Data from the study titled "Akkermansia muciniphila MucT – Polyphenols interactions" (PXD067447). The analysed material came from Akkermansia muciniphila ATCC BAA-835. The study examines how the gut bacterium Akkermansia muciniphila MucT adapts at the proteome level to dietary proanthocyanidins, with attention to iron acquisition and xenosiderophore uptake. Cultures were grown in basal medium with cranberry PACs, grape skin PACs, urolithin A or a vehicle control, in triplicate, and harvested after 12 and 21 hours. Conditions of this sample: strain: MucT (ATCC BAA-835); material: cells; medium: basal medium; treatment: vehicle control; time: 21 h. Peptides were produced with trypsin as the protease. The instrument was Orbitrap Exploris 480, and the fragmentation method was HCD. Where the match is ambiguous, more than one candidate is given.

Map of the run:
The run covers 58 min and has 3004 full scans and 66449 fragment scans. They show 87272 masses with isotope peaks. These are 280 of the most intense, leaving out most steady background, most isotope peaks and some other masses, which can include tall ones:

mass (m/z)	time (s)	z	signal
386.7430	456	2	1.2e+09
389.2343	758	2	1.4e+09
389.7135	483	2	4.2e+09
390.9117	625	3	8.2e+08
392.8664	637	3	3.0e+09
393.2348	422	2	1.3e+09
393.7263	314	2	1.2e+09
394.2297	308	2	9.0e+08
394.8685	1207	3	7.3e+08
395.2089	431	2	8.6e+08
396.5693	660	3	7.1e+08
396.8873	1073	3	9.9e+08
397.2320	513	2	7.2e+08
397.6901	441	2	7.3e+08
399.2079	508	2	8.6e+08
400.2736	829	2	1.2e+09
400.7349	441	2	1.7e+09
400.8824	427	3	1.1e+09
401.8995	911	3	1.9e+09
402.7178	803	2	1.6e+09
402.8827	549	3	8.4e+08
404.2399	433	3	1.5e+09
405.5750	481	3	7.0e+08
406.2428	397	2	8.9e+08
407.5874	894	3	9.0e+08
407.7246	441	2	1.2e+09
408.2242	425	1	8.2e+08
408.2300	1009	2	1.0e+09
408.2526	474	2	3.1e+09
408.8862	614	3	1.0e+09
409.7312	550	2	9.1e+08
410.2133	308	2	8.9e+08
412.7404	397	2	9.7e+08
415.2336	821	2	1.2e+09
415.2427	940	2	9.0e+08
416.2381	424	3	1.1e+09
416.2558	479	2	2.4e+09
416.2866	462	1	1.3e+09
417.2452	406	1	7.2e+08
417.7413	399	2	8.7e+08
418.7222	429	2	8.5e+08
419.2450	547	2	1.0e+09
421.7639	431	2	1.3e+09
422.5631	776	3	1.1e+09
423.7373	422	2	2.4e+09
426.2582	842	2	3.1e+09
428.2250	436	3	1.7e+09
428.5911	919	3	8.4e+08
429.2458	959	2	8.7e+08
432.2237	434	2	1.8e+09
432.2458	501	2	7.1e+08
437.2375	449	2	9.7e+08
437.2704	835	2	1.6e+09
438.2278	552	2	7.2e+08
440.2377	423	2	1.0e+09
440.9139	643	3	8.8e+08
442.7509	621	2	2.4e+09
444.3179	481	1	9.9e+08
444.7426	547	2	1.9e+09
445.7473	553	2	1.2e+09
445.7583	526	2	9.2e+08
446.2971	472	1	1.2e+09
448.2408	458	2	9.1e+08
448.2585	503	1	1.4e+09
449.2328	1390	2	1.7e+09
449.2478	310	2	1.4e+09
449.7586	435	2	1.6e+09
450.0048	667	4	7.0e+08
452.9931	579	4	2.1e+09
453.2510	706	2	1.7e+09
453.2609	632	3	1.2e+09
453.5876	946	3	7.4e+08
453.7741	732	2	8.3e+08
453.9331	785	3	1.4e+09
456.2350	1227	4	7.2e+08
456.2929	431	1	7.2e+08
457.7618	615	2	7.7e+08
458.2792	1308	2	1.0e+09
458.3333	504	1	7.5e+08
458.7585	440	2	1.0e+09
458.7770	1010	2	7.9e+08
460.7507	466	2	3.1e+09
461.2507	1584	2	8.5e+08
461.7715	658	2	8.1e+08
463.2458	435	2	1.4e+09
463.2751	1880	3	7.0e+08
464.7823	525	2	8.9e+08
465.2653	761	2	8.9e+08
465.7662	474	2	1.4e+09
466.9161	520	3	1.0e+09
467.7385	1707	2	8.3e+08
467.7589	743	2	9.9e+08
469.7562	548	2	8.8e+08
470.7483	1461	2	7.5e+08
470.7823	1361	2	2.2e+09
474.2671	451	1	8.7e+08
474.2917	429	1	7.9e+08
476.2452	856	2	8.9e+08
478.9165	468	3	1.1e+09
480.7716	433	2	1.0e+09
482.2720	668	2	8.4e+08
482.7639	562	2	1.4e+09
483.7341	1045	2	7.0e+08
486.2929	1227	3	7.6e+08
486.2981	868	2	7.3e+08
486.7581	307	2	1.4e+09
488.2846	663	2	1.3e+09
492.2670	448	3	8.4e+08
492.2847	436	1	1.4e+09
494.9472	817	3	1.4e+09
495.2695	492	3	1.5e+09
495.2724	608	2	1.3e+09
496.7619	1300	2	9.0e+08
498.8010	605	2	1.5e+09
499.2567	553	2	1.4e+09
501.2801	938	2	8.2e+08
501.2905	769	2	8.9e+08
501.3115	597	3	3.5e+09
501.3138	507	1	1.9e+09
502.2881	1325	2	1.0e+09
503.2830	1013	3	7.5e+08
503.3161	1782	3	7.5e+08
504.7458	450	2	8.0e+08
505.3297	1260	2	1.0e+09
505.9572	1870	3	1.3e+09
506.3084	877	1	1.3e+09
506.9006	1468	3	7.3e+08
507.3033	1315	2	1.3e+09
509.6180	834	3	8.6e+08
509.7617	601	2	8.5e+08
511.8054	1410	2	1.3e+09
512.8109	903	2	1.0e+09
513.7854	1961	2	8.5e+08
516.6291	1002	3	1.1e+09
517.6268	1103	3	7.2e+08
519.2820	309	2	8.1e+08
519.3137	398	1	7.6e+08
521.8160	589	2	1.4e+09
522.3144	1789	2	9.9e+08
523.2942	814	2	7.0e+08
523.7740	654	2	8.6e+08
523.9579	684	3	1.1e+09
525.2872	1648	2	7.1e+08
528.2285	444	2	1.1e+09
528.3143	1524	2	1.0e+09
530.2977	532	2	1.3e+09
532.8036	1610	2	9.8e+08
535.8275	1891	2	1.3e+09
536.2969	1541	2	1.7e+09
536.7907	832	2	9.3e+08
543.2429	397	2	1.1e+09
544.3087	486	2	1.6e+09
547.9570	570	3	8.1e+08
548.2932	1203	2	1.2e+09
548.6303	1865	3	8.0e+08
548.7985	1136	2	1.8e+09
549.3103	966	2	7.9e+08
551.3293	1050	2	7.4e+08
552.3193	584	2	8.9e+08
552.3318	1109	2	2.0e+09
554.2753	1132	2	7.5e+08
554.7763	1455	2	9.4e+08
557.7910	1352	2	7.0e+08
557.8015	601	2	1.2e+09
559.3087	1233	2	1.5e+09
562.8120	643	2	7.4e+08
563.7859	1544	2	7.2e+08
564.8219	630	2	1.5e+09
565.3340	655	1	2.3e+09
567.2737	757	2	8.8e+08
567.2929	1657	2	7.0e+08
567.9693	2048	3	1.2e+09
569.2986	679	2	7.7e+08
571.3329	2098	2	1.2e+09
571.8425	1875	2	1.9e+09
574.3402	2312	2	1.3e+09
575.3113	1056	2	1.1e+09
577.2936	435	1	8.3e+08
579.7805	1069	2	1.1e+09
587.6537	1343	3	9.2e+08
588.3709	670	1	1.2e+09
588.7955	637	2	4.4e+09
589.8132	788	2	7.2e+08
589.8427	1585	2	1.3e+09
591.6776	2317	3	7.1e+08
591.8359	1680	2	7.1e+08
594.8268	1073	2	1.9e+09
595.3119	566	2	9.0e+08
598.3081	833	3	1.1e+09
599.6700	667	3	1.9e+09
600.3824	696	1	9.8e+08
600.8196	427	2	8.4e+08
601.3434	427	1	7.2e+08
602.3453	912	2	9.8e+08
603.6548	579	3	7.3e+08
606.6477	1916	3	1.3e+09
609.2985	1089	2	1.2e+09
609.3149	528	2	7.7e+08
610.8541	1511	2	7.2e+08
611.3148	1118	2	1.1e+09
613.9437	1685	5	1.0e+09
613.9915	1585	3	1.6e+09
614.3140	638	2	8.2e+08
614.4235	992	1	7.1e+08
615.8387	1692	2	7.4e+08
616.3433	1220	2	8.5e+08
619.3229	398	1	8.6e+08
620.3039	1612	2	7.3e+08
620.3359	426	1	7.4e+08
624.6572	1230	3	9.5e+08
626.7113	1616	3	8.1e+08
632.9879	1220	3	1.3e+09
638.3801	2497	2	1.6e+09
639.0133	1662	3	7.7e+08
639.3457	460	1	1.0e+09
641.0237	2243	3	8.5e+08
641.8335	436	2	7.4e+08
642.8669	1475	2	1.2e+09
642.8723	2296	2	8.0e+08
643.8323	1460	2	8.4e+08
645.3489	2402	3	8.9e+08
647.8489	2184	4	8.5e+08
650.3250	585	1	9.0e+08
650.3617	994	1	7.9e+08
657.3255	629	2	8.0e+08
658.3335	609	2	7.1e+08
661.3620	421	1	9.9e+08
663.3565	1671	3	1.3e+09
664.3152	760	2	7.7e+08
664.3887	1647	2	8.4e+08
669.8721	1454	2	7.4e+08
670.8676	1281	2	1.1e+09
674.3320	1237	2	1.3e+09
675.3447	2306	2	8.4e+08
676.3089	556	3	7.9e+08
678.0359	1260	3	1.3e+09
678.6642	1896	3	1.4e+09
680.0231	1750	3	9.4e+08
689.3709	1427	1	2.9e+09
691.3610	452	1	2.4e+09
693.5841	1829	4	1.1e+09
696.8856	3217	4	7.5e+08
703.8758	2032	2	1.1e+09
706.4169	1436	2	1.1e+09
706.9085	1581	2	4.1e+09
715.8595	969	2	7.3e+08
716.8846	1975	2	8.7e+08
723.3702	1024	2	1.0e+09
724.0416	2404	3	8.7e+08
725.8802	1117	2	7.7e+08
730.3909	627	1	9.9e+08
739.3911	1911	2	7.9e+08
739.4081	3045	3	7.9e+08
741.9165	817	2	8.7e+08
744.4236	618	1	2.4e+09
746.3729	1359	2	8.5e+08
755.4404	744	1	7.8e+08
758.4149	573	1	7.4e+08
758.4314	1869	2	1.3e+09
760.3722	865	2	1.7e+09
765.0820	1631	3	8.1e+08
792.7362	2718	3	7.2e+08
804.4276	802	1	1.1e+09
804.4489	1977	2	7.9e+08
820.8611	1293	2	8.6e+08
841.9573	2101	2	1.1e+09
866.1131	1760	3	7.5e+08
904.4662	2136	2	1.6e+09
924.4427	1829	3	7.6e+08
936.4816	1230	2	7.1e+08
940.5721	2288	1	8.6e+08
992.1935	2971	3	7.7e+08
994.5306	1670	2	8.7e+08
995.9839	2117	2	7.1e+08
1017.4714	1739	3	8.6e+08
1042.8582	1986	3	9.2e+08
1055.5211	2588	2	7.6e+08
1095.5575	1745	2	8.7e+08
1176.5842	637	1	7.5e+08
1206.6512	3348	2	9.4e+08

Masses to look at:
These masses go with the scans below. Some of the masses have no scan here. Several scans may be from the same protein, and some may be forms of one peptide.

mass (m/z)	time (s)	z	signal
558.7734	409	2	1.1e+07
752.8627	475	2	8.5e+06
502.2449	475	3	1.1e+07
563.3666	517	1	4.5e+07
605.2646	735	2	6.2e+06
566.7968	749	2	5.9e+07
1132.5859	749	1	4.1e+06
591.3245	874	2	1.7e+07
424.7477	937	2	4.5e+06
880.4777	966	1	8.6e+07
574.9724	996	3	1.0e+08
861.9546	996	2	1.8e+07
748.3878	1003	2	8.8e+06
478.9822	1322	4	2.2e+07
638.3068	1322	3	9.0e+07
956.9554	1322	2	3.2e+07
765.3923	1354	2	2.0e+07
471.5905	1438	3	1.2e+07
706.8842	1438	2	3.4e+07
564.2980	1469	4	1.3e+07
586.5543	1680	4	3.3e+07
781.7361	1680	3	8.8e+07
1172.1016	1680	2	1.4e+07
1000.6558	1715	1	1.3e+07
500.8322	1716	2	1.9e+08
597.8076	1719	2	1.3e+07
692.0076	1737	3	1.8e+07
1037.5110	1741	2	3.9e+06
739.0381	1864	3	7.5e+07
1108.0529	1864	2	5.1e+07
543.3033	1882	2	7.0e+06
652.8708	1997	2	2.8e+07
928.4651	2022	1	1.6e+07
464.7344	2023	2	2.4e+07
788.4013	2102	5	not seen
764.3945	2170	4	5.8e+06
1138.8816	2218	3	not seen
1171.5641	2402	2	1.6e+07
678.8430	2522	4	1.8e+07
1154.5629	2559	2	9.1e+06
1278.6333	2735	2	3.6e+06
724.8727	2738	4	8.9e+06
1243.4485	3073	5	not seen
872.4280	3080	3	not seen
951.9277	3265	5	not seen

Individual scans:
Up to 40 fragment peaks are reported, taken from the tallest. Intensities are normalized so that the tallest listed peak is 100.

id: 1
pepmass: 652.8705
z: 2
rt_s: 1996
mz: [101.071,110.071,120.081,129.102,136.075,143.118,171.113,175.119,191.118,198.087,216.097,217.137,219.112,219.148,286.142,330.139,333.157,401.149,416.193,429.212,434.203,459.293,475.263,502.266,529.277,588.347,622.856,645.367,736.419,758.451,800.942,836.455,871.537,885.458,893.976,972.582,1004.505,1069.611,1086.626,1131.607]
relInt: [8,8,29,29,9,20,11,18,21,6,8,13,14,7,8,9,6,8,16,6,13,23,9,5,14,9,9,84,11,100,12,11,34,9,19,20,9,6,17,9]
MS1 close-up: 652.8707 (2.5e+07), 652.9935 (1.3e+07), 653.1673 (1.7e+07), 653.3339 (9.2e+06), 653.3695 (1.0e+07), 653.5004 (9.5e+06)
Candidate peptides: {"AFNTLIGLNSVR": "near certain"}
Fragment assignments:
175.119 → y1
475.263 → y4
588.347 → y5
645.367 → y6
758.451 → y7
871.537 → y8
972.582 → y9
1086.626 → y10
219.112 → b2
333.157 → b3
434.203 → b4
416.193 → b4-H2O
529.277 → b5-H2O
191.118 → a2
143.118 → internal-IG-CO
171.113 → internal-IG
198.087 → internal-NT-H2O
216.097 → internal-NT
120.081 → immonium F

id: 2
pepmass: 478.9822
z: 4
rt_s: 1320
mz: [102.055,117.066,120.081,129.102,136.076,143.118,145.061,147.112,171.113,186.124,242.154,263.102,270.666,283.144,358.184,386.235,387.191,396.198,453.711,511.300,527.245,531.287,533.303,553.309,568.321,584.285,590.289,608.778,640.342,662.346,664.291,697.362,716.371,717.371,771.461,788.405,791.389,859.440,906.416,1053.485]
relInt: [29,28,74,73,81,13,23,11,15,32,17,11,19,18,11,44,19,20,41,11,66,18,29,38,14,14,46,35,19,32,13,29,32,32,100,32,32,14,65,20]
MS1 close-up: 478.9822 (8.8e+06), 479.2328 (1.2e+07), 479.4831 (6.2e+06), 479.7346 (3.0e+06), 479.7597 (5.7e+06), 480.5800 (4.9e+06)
Candidate peptides: {"GSGRPLEYFDEETREK": "near certain"}
Fragment assignments:
147.112 → y1
533.303 → y4
662.346 → y5
791.389 → y6
396.198 → y6++
906.416 → y7
453.711 → y7++
1053.485 → y8
527.245 → y8++
608.778 → y9++
590.289 → y14+++
145.061 → b2
358.184 → b4
568.321 → b6
697.362 → b7
129.102 → y1-H2O
387.191 → y6-H2O++
664.291 → y10-H2O++
117.066 → a2
263.102 → internal-FD
102.055 → immonium E
120.081 → immonium F
136.076 → immonium Y
Probably co-isolated: VAAWIQDR [z=2] - b2 171.113, y4 531.287, y5 717.371, y6 788.405, y7 859.440

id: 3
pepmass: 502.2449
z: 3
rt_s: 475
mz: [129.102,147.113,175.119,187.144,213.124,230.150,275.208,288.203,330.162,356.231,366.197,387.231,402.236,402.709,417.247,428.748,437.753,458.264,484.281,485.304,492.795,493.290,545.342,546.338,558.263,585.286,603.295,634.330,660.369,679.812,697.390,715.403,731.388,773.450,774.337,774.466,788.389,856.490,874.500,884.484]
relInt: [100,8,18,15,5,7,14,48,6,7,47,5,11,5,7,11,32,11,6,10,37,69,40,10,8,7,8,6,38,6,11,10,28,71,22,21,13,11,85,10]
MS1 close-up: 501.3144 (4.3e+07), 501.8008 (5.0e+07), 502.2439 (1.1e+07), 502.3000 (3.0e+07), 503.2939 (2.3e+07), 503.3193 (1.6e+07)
Candidate peptides: {"ADRTNTDPARMEK": "very likely"}
Fragment assignments:
147.113 → y1
634.330 → y5
731.388 → y6
366.197 → y6++
558.263 → b5
330.162 → b6++
774.337 → b7
679.812 → b12++
129.102 → y1-H2O
Probably co-isolated: KTLDKEIR [z=2] - y1 175.119, b2 230.150, y2 288.203, y3 417.247, b4 458.264, y4 545.342, y5 660.369, b6 715.403, y6 773.450, y7 874.500

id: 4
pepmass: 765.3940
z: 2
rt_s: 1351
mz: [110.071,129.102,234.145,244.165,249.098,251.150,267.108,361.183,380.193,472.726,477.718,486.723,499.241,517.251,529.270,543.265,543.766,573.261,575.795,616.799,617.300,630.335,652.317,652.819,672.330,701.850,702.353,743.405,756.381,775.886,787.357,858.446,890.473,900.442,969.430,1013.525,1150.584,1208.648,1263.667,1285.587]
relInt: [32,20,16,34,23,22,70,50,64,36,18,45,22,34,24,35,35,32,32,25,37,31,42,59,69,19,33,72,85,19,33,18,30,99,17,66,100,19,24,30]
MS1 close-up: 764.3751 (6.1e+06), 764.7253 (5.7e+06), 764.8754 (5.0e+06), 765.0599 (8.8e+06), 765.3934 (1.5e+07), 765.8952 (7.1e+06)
Candidate peptides: {"EHIHILDVPDGER": "toss-up", "EHIHLLDVPDGER": "toss-up"}
Fragment assignments for the leading candidate:
361.183 → y3
573.261 → y5
672.330 → y6
787.357 → y7
900.442 → y8
1013.525 → y9
1150.584 → y10
575.795 → y10++
1263.667 → y11
267.108 → b2
380.193 → b3
517.251 → b4
630.335 → b5
858.446 → b7
249.098 → b2-H2O
499.241 → b4-H2O
756.381 → prec-H2O++
251.150 → internal-HI
110.071 → immonium H

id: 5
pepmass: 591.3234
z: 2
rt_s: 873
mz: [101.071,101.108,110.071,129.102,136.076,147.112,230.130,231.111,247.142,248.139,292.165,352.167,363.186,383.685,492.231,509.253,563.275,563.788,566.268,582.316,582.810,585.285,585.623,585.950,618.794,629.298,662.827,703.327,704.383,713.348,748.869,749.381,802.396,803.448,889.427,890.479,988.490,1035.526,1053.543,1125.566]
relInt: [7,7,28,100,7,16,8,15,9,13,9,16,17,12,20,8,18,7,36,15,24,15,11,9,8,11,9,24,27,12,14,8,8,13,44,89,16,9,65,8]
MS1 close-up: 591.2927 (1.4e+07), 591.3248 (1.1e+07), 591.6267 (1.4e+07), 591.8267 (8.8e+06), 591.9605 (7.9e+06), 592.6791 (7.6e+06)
Candidate peptides: {"KYSVLVESEK": "near certain"}
Fragment assignments:
147.112 → y1
363.186 → y3
492.231 → y4
704.383 → y6
803.448 → y7
890.479 → y8
1053.543 → y9
292.165 → b2
1035.526 → b9
129.102 → y1-H2O
101.108 → a1
582.316 → prec-H2O++
582.810 → prec-NH3++
136.076 → immonium Y
Probably co-isolated: QFATAQHVSVHGYNGR [z=3] - y5 566.268, y6 703.327, y7 802.396, y8 889.427, y9 988.490

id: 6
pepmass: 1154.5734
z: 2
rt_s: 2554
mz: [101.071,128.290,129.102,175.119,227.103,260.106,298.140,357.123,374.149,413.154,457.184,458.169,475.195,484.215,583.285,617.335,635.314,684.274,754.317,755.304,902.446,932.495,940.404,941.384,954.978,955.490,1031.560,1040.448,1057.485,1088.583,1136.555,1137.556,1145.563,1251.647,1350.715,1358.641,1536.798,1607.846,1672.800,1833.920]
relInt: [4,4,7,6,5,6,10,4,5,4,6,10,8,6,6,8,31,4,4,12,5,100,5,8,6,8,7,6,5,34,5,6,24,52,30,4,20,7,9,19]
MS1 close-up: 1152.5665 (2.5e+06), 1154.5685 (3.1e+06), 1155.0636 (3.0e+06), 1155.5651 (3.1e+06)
Candidate peptides: {"QMNTPEAWVYGVPAFGGVASAR": "very likely"}
Fragment assignments:
175.119 → y1
617.335 → y7
932.495 → y10
1031.560 → y11
1088.583 → y12
1251.647 → y13
1350.715 → y14
1536.798 → y15
1607.846 → y16
1833.920 → y18
260.106 → b2
374.149 → b3
475.195 → b4
1057.485 → b9
357.123 → b3-NH3
457.184 → b4-H2O
458.169 → b4-NH3
684.274 → b6-NH3
754.317 → b7-H2O
755.304 → b7-NH3
940.404 → b8-H2O
941.384 → b8-NH3
1040.448 → b9-NH3
101.071 → a1
1145.563 → prec-H2O++
227.103 → internal-PE
298.140 → internal-PEA
484.215 → internal-PEAW
583.285 → internal-PEAWV

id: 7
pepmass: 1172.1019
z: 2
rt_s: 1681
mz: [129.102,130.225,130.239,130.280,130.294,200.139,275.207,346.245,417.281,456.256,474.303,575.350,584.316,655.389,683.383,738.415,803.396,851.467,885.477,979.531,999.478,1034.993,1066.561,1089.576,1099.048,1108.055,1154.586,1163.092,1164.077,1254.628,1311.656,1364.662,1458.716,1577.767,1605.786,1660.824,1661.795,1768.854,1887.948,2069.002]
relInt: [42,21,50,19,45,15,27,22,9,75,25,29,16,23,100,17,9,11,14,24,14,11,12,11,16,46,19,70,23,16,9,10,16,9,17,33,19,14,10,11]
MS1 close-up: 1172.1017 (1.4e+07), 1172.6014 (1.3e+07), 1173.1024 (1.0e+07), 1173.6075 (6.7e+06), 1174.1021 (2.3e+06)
Candidate peptides: {"LRADQVPAQSGMGFFYTGAAKK": "near certain"}
Fragment assignments:
275.207 → y2
346.245 → y3
417.281 → y4
474.303 → y5
575.350 → y6
738.415 → y7
885.477 → y8
1089.576 → y10
1364.662 → y13
1660.824 → y16
1887.948 → y18
456.256 → b4
584.316 → b5
683.383 → b6
851.467 → b8
979.531 → b9
1066.561 → b10
1254.628 → b12
1311.656 → b13
1458.716 → b14
1605.786 → b15
803.396 → b15++
1768.854 → b16
999.478 → b19++
2069.002 → b20
1034.993 → b20++
1099.048 → b21++
129.102 → y1-H2O
655.389 → a6
1163.092 → prec-H2O++
200.139 → internal-AK

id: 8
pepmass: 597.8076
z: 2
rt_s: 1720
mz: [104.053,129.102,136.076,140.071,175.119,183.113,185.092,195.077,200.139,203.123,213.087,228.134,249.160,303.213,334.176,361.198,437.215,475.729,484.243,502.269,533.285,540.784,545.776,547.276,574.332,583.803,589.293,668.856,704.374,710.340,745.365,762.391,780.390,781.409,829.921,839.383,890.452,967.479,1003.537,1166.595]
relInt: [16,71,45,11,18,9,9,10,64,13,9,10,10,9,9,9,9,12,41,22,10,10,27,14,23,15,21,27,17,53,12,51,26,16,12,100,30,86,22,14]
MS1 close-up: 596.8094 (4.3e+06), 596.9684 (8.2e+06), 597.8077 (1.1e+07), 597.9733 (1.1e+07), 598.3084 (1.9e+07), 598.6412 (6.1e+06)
Candidate peptides: {"NLKEYWWR": "near certain"}
Fragment assignments:
175.119 → y1
361.198 → y2
547.276 → y3
710.340 → y4
839.383 → y5
967.479 → y6
484.243 → y6++
540.784 → y7++
228.134 → b2
475.729 → y6-NH3++
200.139 → a2
589.293 → prec-NH3++
136.076 → immonium Y
Probably co-isolated: ETGPAGLYLQGMGVDRK [z=3] - y2 303.213, y5 574.332, y7 762.391, y8 890.452, y9 1003.537, y10 1166.595

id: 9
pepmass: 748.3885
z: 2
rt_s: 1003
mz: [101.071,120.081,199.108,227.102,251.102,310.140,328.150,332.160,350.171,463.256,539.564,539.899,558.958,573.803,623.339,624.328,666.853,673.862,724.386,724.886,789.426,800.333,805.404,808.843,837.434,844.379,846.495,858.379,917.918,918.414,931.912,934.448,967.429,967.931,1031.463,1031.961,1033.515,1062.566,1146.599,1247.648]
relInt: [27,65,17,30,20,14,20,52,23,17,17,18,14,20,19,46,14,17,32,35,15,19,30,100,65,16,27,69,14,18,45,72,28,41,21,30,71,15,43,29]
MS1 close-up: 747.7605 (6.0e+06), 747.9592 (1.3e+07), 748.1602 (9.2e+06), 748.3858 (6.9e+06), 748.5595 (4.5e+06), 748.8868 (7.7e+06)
Candidate peptides: {"YSVLVESEKQADK": "near certain"}
Fragment assignments:
805.404 → y7
934.448 → y8
1033.515 → y9
1146.599 → y10
573.803 → y10++
623.339 → y11++
666.853 → y12++
251.102 → b2
350.171 → b3
463.256 → b4
332.160 → b3-H2O
101.071 → immonium Q

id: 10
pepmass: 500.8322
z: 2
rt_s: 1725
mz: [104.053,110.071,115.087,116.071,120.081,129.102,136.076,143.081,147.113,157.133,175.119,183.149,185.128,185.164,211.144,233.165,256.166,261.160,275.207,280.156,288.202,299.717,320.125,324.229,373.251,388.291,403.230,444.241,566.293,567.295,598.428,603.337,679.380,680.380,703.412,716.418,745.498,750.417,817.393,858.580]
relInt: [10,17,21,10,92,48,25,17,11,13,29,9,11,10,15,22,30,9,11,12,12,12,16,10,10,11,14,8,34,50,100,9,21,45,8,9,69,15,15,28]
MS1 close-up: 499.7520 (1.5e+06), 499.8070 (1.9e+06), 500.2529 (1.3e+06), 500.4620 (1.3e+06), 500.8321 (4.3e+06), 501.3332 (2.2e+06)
Candidate peptides: {"AAIFPLLKK": "near certain"}
Fragment assignments:
147.113 → y1
275.207 → y2
388.291 → y3
598.428 → y5
299.717 → y5++
745.498 → y6
373.251 → y6++
858.580 → y7
143.081 → b2
256.166 → b3
403.230 → b4
129.102 → y1-H2O
115.087 → a2
157.133 → internal-AI-CO
183.149 → internal-PL-CO
185.128 → internal-AI
211.144 → internal-PL
233.165 → internal-IF-CO
261.160 → internal-IF
324.229 → internal-PLL
120.081 → immonium F

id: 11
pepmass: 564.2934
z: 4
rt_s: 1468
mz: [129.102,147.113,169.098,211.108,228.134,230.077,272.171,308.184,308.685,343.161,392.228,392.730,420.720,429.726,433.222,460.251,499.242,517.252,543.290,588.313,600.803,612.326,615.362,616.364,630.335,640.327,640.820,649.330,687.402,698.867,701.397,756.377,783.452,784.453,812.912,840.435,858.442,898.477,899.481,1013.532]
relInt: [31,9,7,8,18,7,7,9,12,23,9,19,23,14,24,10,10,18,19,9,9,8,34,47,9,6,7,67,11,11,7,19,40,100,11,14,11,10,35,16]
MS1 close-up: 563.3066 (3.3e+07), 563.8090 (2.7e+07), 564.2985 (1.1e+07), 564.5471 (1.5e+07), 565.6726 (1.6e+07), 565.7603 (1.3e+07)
Candidate peptides: {"EHIHILDVPDGERAFYSKK": "toss-up", "EHIHLLDVPDGERAFYSKK": "toss-up"}
Fragment assignments for the leading candidate:
147.113 → y1
543.290 → y9++
600.803 → y10++
649.330 → y11++
433.222 → y11+++
698.867 → y12++
812.912 → y14++
517.252 → b4
630.335 → b5
858.442 → b7
429.726 → b7++
756.377 → b13++
129.102 → y1-H2O
640.327 → y11-H2O++
640.820 → y11-NH3++
499.242 → b4-H2O
612.326 → b5-H2O
840.435 → b7-H2O
420.720 → b7-H2O++
Probably co-isolated: INDPAPVFPR [z=2] - b2 228.134, y2 272.171, b3 343.161, y5 615.362, y7 783.452, y8 898.477

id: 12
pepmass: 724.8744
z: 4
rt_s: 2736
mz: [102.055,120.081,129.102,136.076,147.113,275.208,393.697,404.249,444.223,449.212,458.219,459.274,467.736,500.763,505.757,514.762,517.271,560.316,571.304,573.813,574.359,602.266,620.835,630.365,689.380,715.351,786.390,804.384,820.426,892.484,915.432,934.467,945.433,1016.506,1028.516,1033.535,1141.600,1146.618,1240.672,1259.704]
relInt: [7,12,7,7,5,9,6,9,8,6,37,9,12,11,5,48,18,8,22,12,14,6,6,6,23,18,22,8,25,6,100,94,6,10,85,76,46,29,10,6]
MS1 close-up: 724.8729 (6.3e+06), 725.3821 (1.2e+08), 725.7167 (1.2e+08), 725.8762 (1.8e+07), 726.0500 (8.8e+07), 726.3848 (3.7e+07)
Candidate peptides: {"IAREIEKTLQPWMSVFYDETGAVGR": "toss-up"}
Fragment assignments:
459.274 → y5
560.316 → y6
804.384 → y8
786.390 → y8-H2O
393.697 → y8-H2O++
102.055 → immonium E
120.081 → immonium F
136.076 → immonium Y

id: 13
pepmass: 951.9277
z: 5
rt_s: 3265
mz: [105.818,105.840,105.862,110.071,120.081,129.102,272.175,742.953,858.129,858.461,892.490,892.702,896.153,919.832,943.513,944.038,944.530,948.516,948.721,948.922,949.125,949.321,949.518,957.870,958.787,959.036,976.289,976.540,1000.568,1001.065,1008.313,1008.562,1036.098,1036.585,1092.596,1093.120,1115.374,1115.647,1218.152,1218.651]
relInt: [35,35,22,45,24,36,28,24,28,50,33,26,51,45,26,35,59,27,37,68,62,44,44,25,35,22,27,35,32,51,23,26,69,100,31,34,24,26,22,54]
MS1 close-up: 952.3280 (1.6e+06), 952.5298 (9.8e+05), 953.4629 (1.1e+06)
Candidate peptides: unassigned

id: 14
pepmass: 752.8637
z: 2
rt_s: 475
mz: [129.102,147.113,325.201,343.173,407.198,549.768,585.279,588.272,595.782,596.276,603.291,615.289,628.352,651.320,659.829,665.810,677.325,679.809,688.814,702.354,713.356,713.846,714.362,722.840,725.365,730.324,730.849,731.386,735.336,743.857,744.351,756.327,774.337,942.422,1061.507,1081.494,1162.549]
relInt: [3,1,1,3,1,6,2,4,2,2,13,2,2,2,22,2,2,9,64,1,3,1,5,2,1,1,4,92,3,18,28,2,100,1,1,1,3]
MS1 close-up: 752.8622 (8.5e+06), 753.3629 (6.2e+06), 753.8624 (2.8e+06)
The same neutral mass as scan 3, in a different charge state and at about the same time. The peaks in common include scan 3's b7, b12++, y1 and y6.
Candidate peptides: {"ADRTNTDPARMEK": "near certain"}
Fragment assignments:
147.113 → y1
407.198 → y3
731.386 → y6
1061.507 → y9
1162.549 → y10
659.829 → y11++
343.173 → b3
774.337 → b7
942.422 → b9
549.768 → b10++
615.289 → b11++
679.809 → b12++
129.102 → y1-H2O
714.362 → y6-NH3
651.320 → y11-NH3++
756.327 → b7-H2O
1081.494 → b10-NH3
743.857 → prec-H2O++
744.351 → prec-NH3++
325.201 → internal-PAR
585.279 → internal-PARME

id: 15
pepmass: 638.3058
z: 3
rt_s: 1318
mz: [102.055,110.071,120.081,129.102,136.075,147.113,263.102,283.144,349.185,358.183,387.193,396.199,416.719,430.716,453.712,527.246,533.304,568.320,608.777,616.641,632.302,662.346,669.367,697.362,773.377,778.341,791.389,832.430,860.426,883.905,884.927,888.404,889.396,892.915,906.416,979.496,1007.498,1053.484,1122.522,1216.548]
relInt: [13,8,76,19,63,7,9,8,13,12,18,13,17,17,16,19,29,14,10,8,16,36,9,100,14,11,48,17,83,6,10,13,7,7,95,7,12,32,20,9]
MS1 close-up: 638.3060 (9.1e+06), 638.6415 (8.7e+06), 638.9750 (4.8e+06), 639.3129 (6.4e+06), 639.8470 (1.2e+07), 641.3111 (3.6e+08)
Same neutral mass as scan 2, at another charge and at about the same time. Shared peaks include scan 2's y5, y6, y6++, y7, y7++, y8, y8++ and y9++.
Candidate peptides: {"GSGRPLEYFDEETREK": "near certain"}
Fragment assignments:
147.113 → y1
533.304 → y4
662.346 → y5
791.389 → y6
396.199 → y6++
906.416 → y7
453.712 → y7++
1053.484 → y8
527.246 → y8++
1216.548 → y9
608.777 → y9++
884.927 → y14++
358.183 → b4
568.320 → b6
697.362 → b7
349.185 → b7++
860.426 → b8
430.716 → b8++
1007.498 → b9
1122.522 → b10
883.905 → b15++
129.102 → y1-H2O
773.377 → y6-H2O
387.193 → y6-H2O++
888.404 → y7-H2O
889.396 → y7-NH3
669.367 → a7
832.430 → a8
979.496 → a9
632.302 → prec-H2O+++
263.102 → internal-FD
102.055 → immonium E
120.081 → immonium F
136.075 → immonium Y

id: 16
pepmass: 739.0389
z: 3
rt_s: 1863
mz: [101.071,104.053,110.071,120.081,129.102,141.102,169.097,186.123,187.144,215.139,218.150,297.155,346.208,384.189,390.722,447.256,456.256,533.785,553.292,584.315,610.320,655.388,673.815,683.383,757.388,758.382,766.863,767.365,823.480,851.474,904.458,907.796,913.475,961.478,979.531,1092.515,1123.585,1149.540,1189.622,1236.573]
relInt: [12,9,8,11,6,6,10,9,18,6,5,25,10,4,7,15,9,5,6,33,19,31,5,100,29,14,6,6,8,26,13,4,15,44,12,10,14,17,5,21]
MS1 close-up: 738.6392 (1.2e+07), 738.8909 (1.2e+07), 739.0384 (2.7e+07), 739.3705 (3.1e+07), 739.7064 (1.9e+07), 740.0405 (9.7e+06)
Against scan 7, the neutral mass is about 128.09 Da lighter. Shared peaks include that scan's b4, b5, b6, b8 and b9. Shifted by that mass: scan 7's y3 to 218.150 (y2 here), y5 to 346.208 (y4 here), y6 to 447.256 (y5 here), y7 to 610.320 (y6 here), y8 to 757.388 (y7 here).
Candidate peptides: {"LRADQVPAQSGMGFFYTGAAK": "near certain"}
Fragment assignments:
218.150 → y2
346.208 → y4
447.256 → y5
610.320 → y6
757.388 → y7
904.458 → y8
961.478 → y9
1092.515 → y10
1149.540 → y11
1236.573 → y12
766.863 → y15++
456.256 → b4
584.315 → b5
683.383 → b6
390.722 → b7++
851.474 → b8
979.531 → b9
533.785 → b10++
1123.585 → b11
129.102 → y1-H2O
673.815 → y13-H2O++
553.292 → b11-H2O++
655.388 → a6
823.480 → a8
141.102 → internal-PA-CO
169.097 → internal-PA
297.155 → internal-PAQ
384.189 → internal-PAQS
101.071 → immonium Q
104.053 → immonium M
120.081 → immonium F
767.365 → y15++ iso1

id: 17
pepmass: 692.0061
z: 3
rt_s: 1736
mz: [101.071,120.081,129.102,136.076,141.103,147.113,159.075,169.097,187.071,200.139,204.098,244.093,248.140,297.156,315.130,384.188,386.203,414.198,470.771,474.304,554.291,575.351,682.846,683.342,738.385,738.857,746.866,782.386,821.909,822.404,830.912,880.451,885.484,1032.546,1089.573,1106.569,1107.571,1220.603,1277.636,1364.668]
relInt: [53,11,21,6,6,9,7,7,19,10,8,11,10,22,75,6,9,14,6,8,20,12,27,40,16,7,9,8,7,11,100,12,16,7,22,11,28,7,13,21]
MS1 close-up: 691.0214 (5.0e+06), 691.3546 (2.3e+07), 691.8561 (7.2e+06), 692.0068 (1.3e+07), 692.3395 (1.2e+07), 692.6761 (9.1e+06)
Relative to scan 7, this peptide measures about 269.19 Da lighter. Shared peaks include scan 7's y5, y6, y8, y10 and y13. Moved by the same mass: scan 7's b5 to 315.130 (b3 here), b6 to 414.198 (b4 here).
Candidate peptides: {"ADQVPAQSGMGFFYTGAAKK": "near certain"}
Fragment assignments:
147.113 → y1
474.304 → y5
575.351 → y6
885.484 → y8
1032.546 → y9
1089.573 → y10
1220.603 → y11
1277.636 → y12
1364.668 → y13
746.866 → y14++
782.386 → y15++
830.912 → y16++
880.451 → y17++
187.071 → b2
315.130 → b3
414.198 → b4
129.102 → y1-H2O
821.909 → y16-H2O++
822.404 → y16-NH3++
159.075 → a2
386.203 → a4
141.103 → internal-PA-CO
169.097 → internal-PA
200.139 → internal-AK
244.093 → internal-DQ
297.156 → internal-PAQ
384.188 → internal-PAQS
101.071 → immonium Q
120.081 → immonium F
136.076 → immonium Y

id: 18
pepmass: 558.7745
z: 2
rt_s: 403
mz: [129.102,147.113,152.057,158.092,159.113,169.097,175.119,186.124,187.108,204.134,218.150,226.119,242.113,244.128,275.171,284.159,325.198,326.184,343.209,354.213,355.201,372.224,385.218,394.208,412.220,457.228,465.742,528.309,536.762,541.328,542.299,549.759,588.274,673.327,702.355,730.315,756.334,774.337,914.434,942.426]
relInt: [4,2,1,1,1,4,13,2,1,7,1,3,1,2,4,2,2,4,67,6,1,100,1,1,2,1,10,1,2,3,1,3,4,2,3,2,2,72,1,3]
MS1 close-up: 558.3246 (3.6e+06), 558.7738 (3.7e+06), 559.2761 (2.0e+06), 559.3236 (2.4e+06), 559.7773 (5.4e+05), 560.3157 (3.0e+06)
Relative to scan 14, this peptide measures about 388.18 Da lighter. Recurring here: scan 14's b7 and b9. Moved by the same mass, divided by the ion's charge: scan 14's y6 to 343.209 (y3 here), y9 to 673.327 (y6 here), y11++ to 465.742 (y8++ here).
Candidate peptides: {"ADRTNTDPAR": "likely"}
Fragment assignments:
175.119 → y1
343.209 → y3
673.327 → y6
465.742 → y8++
774.337 → b7
942.426 → b9
158.092 → y1-NH3
325.198 → y3-H2O
326.184 → y3-NH3
457.228 → y8-NH3++
756.334 → b7-H2O
914.434 → a9
169.097 → internal-PA

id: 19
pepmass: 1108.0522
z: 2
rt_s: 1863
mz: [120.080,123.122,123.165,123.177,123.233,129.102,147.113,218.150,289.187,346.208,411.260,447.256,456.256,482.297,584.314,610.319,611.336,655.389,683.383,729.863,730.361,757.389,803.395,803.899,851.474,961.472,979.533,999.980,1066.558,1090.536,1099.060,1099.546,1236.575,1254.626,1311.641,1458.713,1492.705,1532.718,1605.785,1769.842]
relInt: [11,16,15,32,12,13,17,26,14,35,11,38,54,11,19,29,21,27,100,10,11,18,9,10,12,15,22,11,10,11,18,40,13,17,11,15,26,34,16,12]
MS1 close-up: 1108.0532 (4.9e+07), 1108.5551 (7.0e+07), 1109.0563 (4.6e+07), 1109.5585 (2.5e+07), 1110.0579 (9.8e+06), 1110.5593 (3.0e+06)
The same neutral mass as scan 16, at another charge and at about the same time. Recurring here: that scan's b9, y2, y4, y5, y6, y7, y9 and y12.
Candidate peptides: {"LRADQVPAQSGMGFFYTGAAK": "near certain"}
Fragment assignments:
147.113 → y1
218.150 → y2
289.187 → y3
346.208 → y4
447.256 → y5
610.319 → y6
757.389 → y7
961.472 → y9
1236.575 → y12
1532.718 → y15
456.256 → b4
584.314 → b5
683.383 → b6
851.474 → b8
979.533 → b9
1066.558 → b10
1254.626 → b12
1311.641 → b13
1458.713 → b14
729.863 → b14++
1605.785 → b15
803.395 → b15++
129.102 → y1-H2O
655.389 → a6
1099.546 → prec-NH3++
120.080 → immonium F
730.361 → b14++ iso1
803.899 → b15++ iso1

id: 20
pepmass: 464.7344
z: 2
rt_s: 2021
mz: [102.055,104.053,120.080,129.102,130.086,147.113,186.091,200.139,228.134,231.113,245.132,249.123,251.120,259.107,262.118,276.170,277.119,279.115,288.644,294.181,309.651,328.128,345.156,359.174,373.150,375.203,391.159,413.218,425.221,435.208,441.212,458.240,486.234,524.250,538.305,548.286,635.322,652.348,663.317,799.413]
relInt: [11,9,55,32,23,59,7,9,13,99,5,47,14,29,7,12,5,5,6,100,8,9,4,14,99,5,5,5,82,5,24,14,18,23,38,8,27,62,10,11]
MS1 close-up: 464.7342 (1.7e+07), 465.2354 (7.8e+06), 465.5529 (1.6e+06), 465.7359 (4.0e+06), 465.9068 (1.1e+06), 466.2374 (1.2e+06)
Candidate peptides: {"EFNLMFK": "near certain"}
Fragment assignments:
147.113 → y1
294.181 → y2
425.221 → y3
538.305 → y4
652.348 → y5
799.413 → y6
277.119 → b2
391.159 → b3
129.102 → y1-H2O
130.086 → y1-NH3
276.170 → y2-H2O
635.322 → y5-NH3
259.107 → b2-H2O
373.150 → b3-H2O
486.234 → b4-H2O
102.055 → a1
249.123 → a2
200.139 → internal-NL-CO
228.134 → internal-NL
245.132 → internal-LM
251.120 → internal-MF-CO
262.118 → internal-FN
279.115 → internal-MF
359.174 → internal-NLM
375.203 → internal-FNL
104.053 → immonium M
120.080 → immonium F

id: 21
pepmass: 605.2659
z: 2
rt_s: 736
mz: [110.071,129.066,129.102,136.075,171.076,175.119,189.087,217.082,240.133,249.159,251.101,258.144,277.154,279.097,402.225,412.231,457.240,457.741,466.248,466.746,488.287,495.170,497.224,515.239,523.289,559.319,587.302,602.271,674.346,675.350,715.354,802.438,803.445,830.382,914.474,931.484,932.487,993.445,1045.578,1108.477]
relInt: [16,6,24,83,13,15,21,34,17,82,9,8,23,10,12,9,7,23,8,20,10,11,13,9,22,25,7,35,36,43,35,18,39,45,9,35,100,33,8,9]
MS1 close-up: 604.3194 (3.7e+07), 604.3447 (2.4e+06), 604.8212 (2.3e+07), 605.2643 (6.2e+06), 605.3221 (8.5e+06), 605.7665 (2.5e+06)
Candidate peptides: {"TDYDLSCHQK": "near certain"}
Fragment assignments:
412.231 → y3
515.239 → y4
602.271 → y5
715.354 → y6
830.382 → y7
993.445 → y8
497.224 → y8++
1108.477 → y9
217.082 → b2
495.170 → b4
129.102 → y1-H2O
258.144 → y2-NH3
189.087 → a2
110.071 → immonium H
136.075 → immonium Y
Probably co-isolated: YIEKDAALER [z=2] - y1 175.119, b2 277.154, y5 559.319, y6 674.346, y7 802.438, y8 931.484

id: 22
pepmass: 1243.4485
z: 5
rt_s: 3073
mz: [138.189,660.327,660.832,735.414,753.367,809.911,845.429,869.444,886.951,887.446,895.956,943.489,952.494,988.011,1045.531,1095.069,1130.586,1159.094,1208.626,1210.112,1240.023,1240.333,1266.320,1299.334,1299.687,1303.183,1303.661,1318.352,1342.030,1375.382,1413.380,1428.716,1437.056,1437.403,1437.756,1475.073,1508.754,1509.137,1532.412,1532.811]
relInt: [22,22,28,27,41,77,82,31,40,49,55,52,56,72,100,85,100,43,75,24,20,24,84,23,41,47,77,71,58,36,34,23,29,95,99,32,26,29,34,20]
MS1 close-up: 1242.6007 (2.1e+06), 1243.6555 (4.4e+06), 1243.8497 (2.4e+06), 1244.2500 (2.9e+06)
Candidate peptides: unidentified

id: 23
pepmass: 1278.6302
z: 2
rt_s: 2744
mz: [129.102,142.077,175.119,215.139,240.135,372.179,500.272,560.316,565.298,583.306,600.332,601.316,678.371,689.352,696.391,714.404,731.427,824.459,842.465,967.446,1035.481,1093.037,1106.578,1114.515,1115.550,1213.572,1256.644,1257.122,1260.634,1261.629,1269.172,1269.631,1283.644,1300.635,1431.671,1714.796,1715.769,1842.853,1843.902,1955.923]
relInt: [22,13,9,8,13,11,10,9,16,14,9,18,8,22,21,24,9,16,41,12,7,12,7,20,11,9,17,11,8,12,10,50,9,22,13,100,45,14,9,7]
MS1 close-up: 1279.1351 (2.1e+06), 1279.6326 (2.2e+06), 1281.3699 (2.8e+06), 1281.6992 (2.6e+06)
Candidate peptides: {"EIEKTLQPWMSVFYDETGAVGR": "near certain"}
Fragment assignments:
175.119 → y1
560.316 → y6
689.352 → y7
967.446 → y9
1114.515 → y10
1213.572 → y11
1300.635 → y12
1431.671 → y13
1714.796 → y15
1842.853 → y16
1955.923 → y17
1093.037 → y19++
372.179 → b3
500.272 → b4
601.316 → b5
714.404 → b6
842.465 → b7
1256.644 → b10
583.306 → b5-H2O
696.391 → b6-H2O
824.459 → b7-H2O
215.139 → a2
1269.631 → prec-H2O++

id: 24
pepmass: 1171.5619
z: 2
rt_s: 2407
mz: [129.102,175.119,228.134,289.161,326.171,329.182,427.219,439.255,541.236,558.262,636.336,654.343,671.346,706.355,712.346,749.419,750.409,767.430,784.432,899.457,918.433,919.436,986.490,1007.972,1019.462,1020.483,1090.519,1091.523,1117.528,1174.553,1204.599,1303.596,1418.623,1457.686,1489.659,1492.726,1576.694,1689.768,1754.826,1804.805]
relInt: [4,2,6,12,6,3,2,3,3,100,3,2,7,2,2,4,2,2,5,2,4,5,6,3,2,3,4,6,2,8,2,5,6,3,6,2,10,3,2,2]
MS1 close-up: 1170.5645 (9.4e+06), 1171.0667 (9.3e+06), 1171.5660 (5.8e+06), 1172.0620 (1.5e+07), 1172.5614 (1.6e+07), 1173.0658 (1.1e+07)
Candidate peptides: no confident match
Some peaks fit a peptide that may have been co-isolated: LDTPLDLSADEGMSDLIPGDNR [z=2] - y1 175.119, y2 289.161, b4 427.219, y5 558.262, y6 671.346, y7 784.432, y8 899.457, y9 986.490, y10 1117.528, y11 1174.553, y12 1303.596, y13 1418.623, y14 1489.659, y15 1576.694, y16 1689.768, y17 1804.805

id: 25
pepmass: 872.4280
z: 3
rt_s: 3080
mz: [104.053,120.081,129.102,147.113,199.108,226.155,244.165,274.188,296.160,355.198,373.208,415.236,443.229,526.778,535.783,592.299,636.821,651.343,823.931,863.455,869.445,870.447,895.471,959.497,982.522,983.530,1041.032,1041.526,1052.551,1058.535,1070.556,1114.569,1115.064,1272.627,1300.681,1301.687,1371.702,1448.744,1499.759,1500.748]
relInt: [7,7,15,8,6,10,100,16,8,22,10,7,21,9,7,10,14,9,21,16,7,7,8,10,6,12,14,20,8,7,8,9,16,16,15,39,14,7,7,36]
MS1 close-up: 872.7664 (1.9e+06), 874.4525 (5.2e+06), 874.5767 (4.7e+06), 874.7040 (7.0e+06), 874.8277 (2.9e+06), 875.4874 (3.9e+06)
Candidate peptides: {"GMAQFYQACLGLDELRVFPSDVR": "toss-up"}
Fragment assignments:
274.188 → y2
895.471 → y16++
959.497 → y17++
1041.032 → y18++
1114.569 → y19++
104.053 → immonium M
120.081 → immonium F
1041.526 → y18++ iso1
1115.064 → y19++ iso1

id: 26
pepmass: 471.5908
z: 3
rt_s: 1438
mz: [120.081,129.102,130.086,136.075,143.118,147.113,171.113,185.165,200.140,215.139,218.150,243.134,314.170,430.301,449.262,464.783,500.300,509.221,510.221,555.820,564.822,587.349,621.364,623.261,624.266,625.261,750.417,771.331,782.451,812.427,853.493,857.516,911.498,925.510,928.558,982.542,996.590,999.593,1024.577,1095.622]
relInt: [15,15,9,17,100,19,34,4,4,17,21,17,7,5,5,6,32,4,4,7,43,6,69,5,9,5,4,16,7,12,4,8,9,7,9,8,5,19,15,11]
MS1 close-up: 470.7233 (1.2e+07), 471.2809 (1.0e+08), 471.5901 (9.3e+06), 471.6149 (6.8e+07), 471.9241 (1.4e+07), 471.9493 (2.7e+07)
Candidate peptides: {"KTAAQYYAQLAGK": "very likely"}
Fragment assignments:
147.113 → y1
587.349 → y6
750.417 → y7
129.102 → y1-H2O
130.086 → y1-NH3
136.075 → immonium Y
Probably co-isolated: AVLEAAGVRDIVAK [z=3] - b2 171.113, y2 218.150, y4 430.301, y8 857.516, y9 928.558, y10 999.593, b11 1095.622

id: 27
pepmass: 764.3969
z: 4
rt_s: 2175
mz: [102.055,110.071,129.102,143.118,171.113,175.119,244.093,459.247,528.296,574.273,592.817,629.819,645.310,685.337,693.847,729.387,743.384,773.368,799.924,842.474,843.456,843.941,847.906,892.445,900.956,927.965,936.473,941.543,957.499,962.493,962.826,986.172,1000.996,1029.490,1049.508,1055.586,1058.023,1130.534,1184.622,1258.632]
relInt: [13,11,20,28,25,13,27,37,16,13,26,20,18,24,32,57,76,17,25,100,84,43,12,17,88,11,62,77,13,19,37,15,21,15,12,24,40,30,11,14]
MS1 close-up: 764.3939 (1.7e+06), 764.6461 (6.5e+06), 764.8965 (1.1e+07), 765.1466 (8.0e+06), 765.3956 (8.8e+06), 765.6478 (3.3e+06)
Candidate peptides: {"VASSRLDIVNEADILAEKTQQQADHFR": "near certain"}
Fragment assignments:
175.119 → y1
459.247 → y3
574.273 → y4
645.310 → y5
773.368 → y6
1029.490 → y8
1130.534 → y9
1258.632 → y10
629.819 → y10++
171.113 → b2
729.387 → b7
842.474 → b8
941.543 → b9
1055.586 → b10
528.296 → b10++
1184.622 → b11
592.817 → b11++
685.337 → y11-H2O++
143.118 → a2
244.093 → internal-NE
102.055 → immonium E
110.071 → immonium H

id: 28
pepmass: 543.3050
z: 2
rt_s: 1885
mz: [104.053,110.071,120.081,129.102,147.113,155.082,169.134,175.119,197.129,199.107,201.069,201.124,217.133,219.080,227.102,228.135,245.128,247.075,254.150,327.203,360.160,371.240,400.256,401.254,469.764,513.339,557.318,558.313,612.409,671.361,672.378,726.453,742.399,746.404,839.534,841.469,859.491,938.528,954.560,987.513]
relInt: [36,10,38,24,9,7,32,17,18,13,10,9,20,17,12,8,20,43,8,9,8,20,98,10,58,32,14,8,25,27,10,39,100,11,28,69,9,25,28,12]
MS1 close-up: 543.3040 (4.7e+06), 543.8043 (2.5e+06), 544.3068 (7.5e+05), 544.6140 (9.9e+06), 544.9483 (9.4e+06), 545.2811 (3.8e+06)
Candidate peptides: {"MDLNVLPGVK": "near certain"}
Fragment assignments:
147.113 → y1
400.256 → y4
513.339 → y5
612.409 → y6
726.453 → y7
839.534 → y8
954.560 → y9
247.075 → b2
360.160 → b3
129.102 → y1-H2O
219.080 → a2
254.150 → internal-PGV
327.203 → internal-LNV
104.053 → immonium M

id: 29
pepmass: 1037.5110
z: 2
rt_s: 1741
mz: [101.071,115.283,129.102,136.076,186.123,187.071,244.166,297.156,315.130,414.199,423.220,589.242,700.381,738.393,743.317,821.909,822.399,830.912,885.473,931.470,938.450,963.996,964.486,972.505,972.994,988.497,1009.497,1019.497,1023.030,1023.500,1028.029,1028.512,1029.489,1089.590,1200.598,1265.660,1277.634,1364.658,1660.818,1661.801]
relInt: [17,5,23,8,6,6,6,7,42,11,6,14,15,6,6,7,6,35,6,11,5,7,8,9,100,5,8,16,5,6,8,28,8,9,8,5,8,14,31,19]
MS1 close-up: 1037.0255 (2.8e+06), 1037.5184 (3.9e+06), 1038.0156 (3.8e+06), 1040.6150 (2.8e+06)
The same neutral mass as scan 17, in a different charge state and at about the same time. The peaks in common include that scan's b2, b3, b4, y8, y12, y13 and y16++.
Candidate peptides: {"ADQVPAQSGMGFFYTGAAKK": "very likely"}
Fragment assignments:
885.473 → y8
1277.634 → y12
1364.658 → y13
1660.818 → y16
830.912 → y16++
187.071 → b2
315.130 → b3
414.199 → b4
129.102 → y1-H2O
821.909 → y16-H2O++
822.399 → y16-NH3++
1028.512 → prec-H2O++
297.156 → internal-PAQ
101.071 → immonium Q
136.076 → immonium Y

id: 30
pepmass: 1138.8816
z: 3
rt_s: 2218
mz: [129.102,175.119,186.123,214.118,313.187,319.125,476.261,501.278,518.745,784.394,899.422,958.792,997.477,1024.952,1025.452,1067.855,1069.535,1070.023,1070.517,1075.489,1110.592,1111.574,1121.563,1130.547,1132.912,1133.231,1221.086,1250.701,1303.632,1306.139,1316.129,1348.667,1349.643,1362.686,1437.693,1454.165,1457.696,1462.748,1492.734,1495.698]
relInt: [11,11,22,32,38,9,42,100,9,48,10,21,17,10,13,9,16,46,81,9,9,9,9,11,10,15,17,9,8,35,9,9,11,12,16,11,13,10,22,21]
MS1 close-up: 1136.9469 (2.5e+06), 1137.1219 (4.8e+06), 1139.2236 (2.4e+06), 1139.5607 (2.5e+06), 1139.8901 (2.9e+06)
Candidate peptides: {"NVVIDGPDLTLKTPTAFSC(+71.04)GFMHDPADPATGR": "long shot"}
Fragment assignments:
175.119 → y1
501.278 → y5
784.394 → y8
899.422 → y9
518.745 → y10++
1024.952 → y19++
1437.693 → y27++
1067.855 → y30+++
214.118 → b2
313.187 → b3
1316.129 → b24++
1457.696 → b27++
186.123 → a2
1025.452 → y19++ iso1

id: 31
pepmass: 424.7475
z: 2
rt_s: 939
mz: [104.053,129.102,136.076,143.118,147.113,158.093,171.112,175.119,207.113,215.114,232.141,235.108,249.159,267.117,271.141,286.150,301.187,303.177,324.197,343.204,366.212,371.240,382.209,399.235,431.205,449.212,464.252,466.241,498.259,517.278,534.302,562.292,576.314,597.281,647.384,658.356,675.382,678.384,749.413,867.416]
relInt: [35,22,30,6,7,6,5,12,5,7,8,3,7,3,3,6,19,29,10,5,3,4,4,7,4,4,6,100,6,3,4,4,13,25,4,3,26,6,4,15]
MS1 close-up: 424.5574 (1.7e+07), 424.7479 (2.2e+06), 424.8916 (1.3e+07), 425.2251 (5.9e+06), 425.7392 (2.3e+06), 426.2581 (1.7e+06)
Candidate peptides: {"VATLYPGK": "near certain"}
Fragment assignments:
147.113 → y1
301.187 → y3
464.252 → y4
678.384 → y6
749.413 → y7
171.112 → b2
129.102 → y1-H2O
366.212 → y7-H2O++
143.118 → a2
136.076 → immonium Y
Probably co-isolated: LYKGNVMYAGR [z=3] - y1 175.119, y2 232.141, y3 303.177, y4 466.241, b5 576.314, y5 597.281, b6 675.382, y8 867.416

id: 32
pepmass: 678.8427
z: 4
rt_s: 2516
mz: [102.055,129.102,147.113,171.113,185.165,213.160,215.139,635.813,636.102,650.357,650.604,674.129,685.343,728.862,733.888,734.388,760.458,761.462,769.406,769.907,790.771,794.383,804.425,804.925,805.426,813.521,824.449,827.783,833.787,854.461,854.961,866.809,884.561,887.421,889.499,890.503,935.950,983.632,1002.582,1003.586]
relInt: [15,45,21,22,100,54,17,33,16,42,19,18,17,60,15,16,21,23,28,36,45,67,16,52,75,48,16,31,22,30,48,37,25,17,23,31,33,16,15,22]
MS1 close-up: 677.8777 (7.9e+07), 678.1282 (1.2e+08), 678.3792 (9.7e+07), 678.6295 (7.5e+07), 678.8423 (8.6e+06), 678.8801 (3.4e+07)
Candidate peptides: {"EIEKTLQPWMSVFYDETGAVGRR": "very likely"}
Fragment assignments:
635.813 → y11++
685.343 → y12++
728.862 → y13++
794.383 → y14++
887.421 → y15++
935.950 → y16++
824.449 → b7-H2O
102.055 → a1
215.139 → a2

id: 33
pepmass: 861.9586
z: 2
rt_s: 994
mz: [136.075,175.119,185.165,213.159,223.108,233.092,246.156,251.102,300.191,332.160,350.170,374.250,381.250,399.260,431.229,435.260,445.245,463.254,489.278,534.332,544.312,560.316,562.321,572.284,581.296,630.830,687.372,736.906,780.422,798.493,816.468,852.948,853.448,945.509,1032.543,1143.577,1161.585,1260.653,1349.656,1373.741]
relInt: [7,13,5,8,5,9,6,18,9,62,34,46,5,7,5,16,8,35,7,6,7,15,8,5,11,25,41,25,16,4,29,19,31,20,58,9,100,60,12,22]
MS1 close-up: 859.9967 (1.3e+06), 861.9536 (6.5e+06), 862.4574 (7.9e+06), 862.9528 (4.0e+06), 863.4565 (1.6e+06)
Relative to scan 9, this peptide measures about 227.14 Da heavier. The peaks in common include that scan's b2, b3 and b4. Shifted by that mass, divided by the ion's charge: scan 9's y7 to 1032.543 (y9 here), y8 to 1161.585 (y10 here), y9 to 1260.653 (y11 here), y10 to 1373.741 (y12 here), y10++ to 687.372 (y12++ here).
Candidate peptides: {"YSVLVESEKQADKAR": "near certain"}
Fragment assignments:
175.119 → y1
246.156 → y2
374.250 → y3
489.278 → y4
560.316 → y5
816.468 → y7
945.509 → y8
1032.543 → y9
1161.585 → y10
581.296 → y10++
1260.653 → y11
630.830 → y11++
1373.741 → y12
687.372 → y12++
736.906 → y13++
780.422 → y14++
251.102 → b2
350.170 → b3
463.254 → b4
562.321 → b5
1349.656 → b12
1143.577 → y10-H2O
233.092 → b2-H2O
332.160 → b3-H2O
445.245 → b4-H2O
544.312 → b5-H2O
223.108 → a2
435.260 → a4
534.332 → a5
852.948 → prec-H2O++
853.448 → prec-NH3++
185.165 → internal-VL-CO
213.159 → internal-VL
300.191 → internal-SVL
399.260 → internal-SVLV
136.075 → immonium Y

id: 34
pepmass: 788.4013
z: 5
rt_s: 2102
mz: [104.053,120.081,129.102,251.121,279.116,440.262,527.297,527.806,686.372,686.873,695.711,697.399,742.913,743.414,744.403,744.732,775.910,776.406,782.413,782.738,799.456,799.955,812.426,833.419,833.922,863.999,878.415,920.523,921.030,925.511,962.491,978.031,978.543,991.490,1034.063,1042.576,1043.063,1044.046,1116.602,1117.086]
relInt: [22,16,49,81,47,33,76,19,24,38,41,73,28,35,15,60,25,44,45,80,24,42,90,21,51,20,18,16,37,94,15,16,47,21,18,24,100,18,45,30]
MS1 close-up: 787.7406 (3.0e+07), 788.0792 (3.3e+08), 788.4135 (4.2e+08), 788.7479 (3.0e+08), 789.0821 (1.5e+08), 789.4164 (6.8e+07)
Candidate peptides: none found
Some peaks fit a peptide that may have been co-isolated: MFEDNKLLGNFKLDGISPAPR [z=3] - b2 279.116, y4 440.262, y5 527.297, y7 697.399, y8 812.426, y9 925.511, b8 991.490

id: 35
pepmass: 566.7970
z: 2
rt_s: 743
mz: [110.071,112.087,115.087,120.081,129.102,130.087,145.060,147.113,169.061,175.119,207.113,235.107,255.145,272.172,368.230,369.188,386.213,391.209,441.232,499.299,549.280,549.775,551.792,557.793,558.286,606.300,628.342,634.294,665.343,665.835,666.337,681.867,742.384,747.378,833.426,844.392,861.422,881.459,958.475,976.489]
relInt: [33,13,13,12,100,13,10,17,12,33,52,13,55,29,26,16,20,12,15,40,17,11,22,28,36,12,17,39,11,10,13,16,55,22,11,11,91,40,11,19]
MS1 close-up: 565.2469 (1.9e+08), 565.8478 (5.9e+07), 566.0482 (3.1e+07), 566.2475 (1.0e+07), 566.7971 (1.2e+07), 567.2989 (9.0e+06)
Candidate peptides: {"SFRNEINPR": "near certain"}
Fragment assignments:
175.119 → y1
272.172 → y2
386.213 → y3
499.299 → y4
628.342 → y5
742.384 → y6
235.107 → b2
391.209 → b3
634.294 → b5
747.378 → b6
861.422 → b7
958.475 → b8
255.145 → y2-NH3
369.188 → y3-NH3
881.459 → y7-NH3
441.232 → y7-NH3++
844.392 → b7-NH3
207.113 → a2
606.300 → a5
833.426 → a7
557.793 → prec-H2O++
558.286 → prec-NH3++
112.087 → immonium R-NH3
120.081 → immonium F

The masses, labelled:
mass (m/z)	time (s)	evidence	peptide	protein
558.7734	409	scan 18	ADRTNTDPAR (uncertain)	glycine--tRNA ligase (B2UMN6), if the peptide is right
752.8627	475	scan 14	ADRTNTDPARMEK	glycine--tRNA ligase (B2UMN6)
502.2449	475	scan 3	ADRTNTDPARMEK	glycine--tRNA ligase (B2UMN6)
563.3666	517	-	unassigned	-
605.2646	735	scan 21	TDYDLSCHQK	glycine--tRNA ligase (B2UMN6)
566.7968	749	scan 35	SFRNEINPR	glycine--tRNA ligase (B2UMN6)
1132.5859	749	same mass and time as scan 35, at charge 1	SFRNEINPR	glycine--tRNA ligase (B2UMN6)
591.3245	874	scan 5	KYSVLVESEK	glycine--tRNA ligase (B2UMN6)
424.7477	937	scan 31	VATLYPGK	Beta-lactamase (B2ULQ7)
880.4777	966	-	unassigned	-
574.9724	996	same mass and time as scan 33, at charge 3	YSVLVESEKQADKAR	glycine--tRNA ligase (B2UMN6)
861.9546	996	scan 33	YSVLVESEKQADKAR	glycine--tRNA ligase (B2UMN6)
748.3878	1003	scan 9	YSVLVESEKQADK	glycine--tRNA ligase (B2UMN6)
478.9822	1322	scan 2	GSGRPLEYFDEETREK	glycine--tRNA ligase (B2UMN6)
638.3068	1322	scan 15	GSGRPLEYFDEETREK	glycine--tRNA ligase (B2UMN6)
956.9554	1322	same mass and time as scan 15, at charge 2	GSGRPLEYFDEETREK	glycine--tRNA ligase (B2UMN6)
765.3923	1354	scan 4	EHIHILDVPDGER (I or L uncertain)	glycine--tRNA ligase (B2UMN6)
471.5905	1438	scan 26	KTAAQYYAQLAGK	glycine--tRNA ligase (B2UMN6)
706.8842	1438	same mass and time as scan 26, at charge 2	KTAAQYYAQLAGK	glycine--tRNA ligase (B2UMN6)
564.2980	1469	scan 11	EHIHILDVPDGERAFYSKK (I or L uncertain)	glycine--tRNA ligase (B2UMN6)
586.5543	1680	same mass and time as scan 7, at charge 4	LRADQVPAQSGMGFFYTGAAKK	glycine--tRNA ligase (B2UMN6)
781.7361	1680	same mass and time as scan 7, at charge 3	LRADQVPAQSGMGFFYTGAAKK	glycine--tRNA ligase (B2UMN6)
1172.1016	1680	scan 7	LRADQVPAQSGMGFFYTGAAKK	glycine--tRNA ligase (B2UMN6)
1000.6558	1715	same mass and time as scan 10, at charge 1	AAIFPLLKK	glycine--tRNA ligase (B2UMN6)
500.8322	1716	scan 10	AAIFPLLKK	glycine--tRNA ligase (B2UMN6)
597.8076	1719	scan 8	NLKEYWWR	glycine--tRNA ligase (B2UMN6)
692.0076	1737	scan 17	ADQVPAQSGMGFFYTGAAKK	glycine--tRNA ligase (B2UMN6)
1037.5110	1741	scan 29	ADQVPAQSGMGFFYTGAAKK	glycine--tRNA ligase (B2UMN6)
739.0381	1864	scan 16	LRADQVPAQSGMGFFYTGAAK	glycine--tRNA ligase (B2UMN6)
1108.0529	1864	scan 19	LRADQVPAQSGMGFFYTGAAK	glycine--tRNA ligase (B2UMN6)
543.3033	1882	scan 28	MDLNVLPGVK	Beta-lactamase (B2ULQ7)
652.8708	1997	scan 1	AFNTLIGLNSVR	Beta-lactamase (B2ULQ7)
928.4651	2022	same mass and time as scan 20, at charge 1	EFNLMFK	glycine--tRNA ligase (B2UMN6)
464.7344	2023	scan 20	EFNLMFK	glycine--tRNA ligase (B2UMN6)
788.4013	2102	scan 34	unassigned	-
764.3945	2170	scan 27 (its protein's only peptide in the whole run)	VASSRLDIVNEADILAEKTQQQADHFR	Uncharacterized protein (A0A2N8HEF3) (rests on one peptide)
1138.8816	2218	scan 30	NVVIDGPDLTLKTPTAFSC(+71.04)GFMHDPADPATGR (only a guess)	Beta-lactamase (B2ULQ7), if the peptide is right
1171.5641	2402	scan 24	unassigned	-
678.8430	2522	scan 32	EIEKTLQPWMSVFYDETGAVGRR	glycine--tRNA ligase (B2UMN6)
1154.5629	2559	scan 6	QMNTPEAWVYGVPAFGGVASAR	Beta-lactamase (B2ULQ7)
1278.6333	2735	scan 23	EIEKTLQPWMSVFYDETGAVGR	glycine--tRNA ligase (B2UMN6)
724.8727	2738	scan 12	IAREIEKTLQPWMSVFYDETGAVGR (uncertain)	glycine--tRNA ligase (B2UMN6), if the peptide is right
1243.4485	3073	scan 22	unassigned	-
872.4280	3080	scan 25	GMAQFYQACLGLDELRVFPSDVR (uncertain)	Beta-lactamase (B2ULQ7), if the peptide is right
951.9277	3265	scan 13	unassigned	-

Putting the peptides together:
- Scans 1, 6, 28 and 31: 4 peptides of Beta-lactamase (Amuc_0106, B2ULQ7). These scans cover residues 191-198, 222-255 and 352-361 of its 378 residues. Scans 25 and 30 may belong here too.
- Scans 2, 3, 4, 5, 7, 8, 9, 10, 11, 14, 15, 16, 17, 19, 20, 21, 23, 26, 29, 32, 33 and 35: 18 peptides of glycine--tRNA ligase (Amuc_1774, B2UMN6). These scans cover residues 2-14, 51-58, 104-125, 134-162, 198-204, 255-263, 309-327, 349-374, 427-435 and 445-467 of its 525 residues. Scans 12 and 18 may belong here too.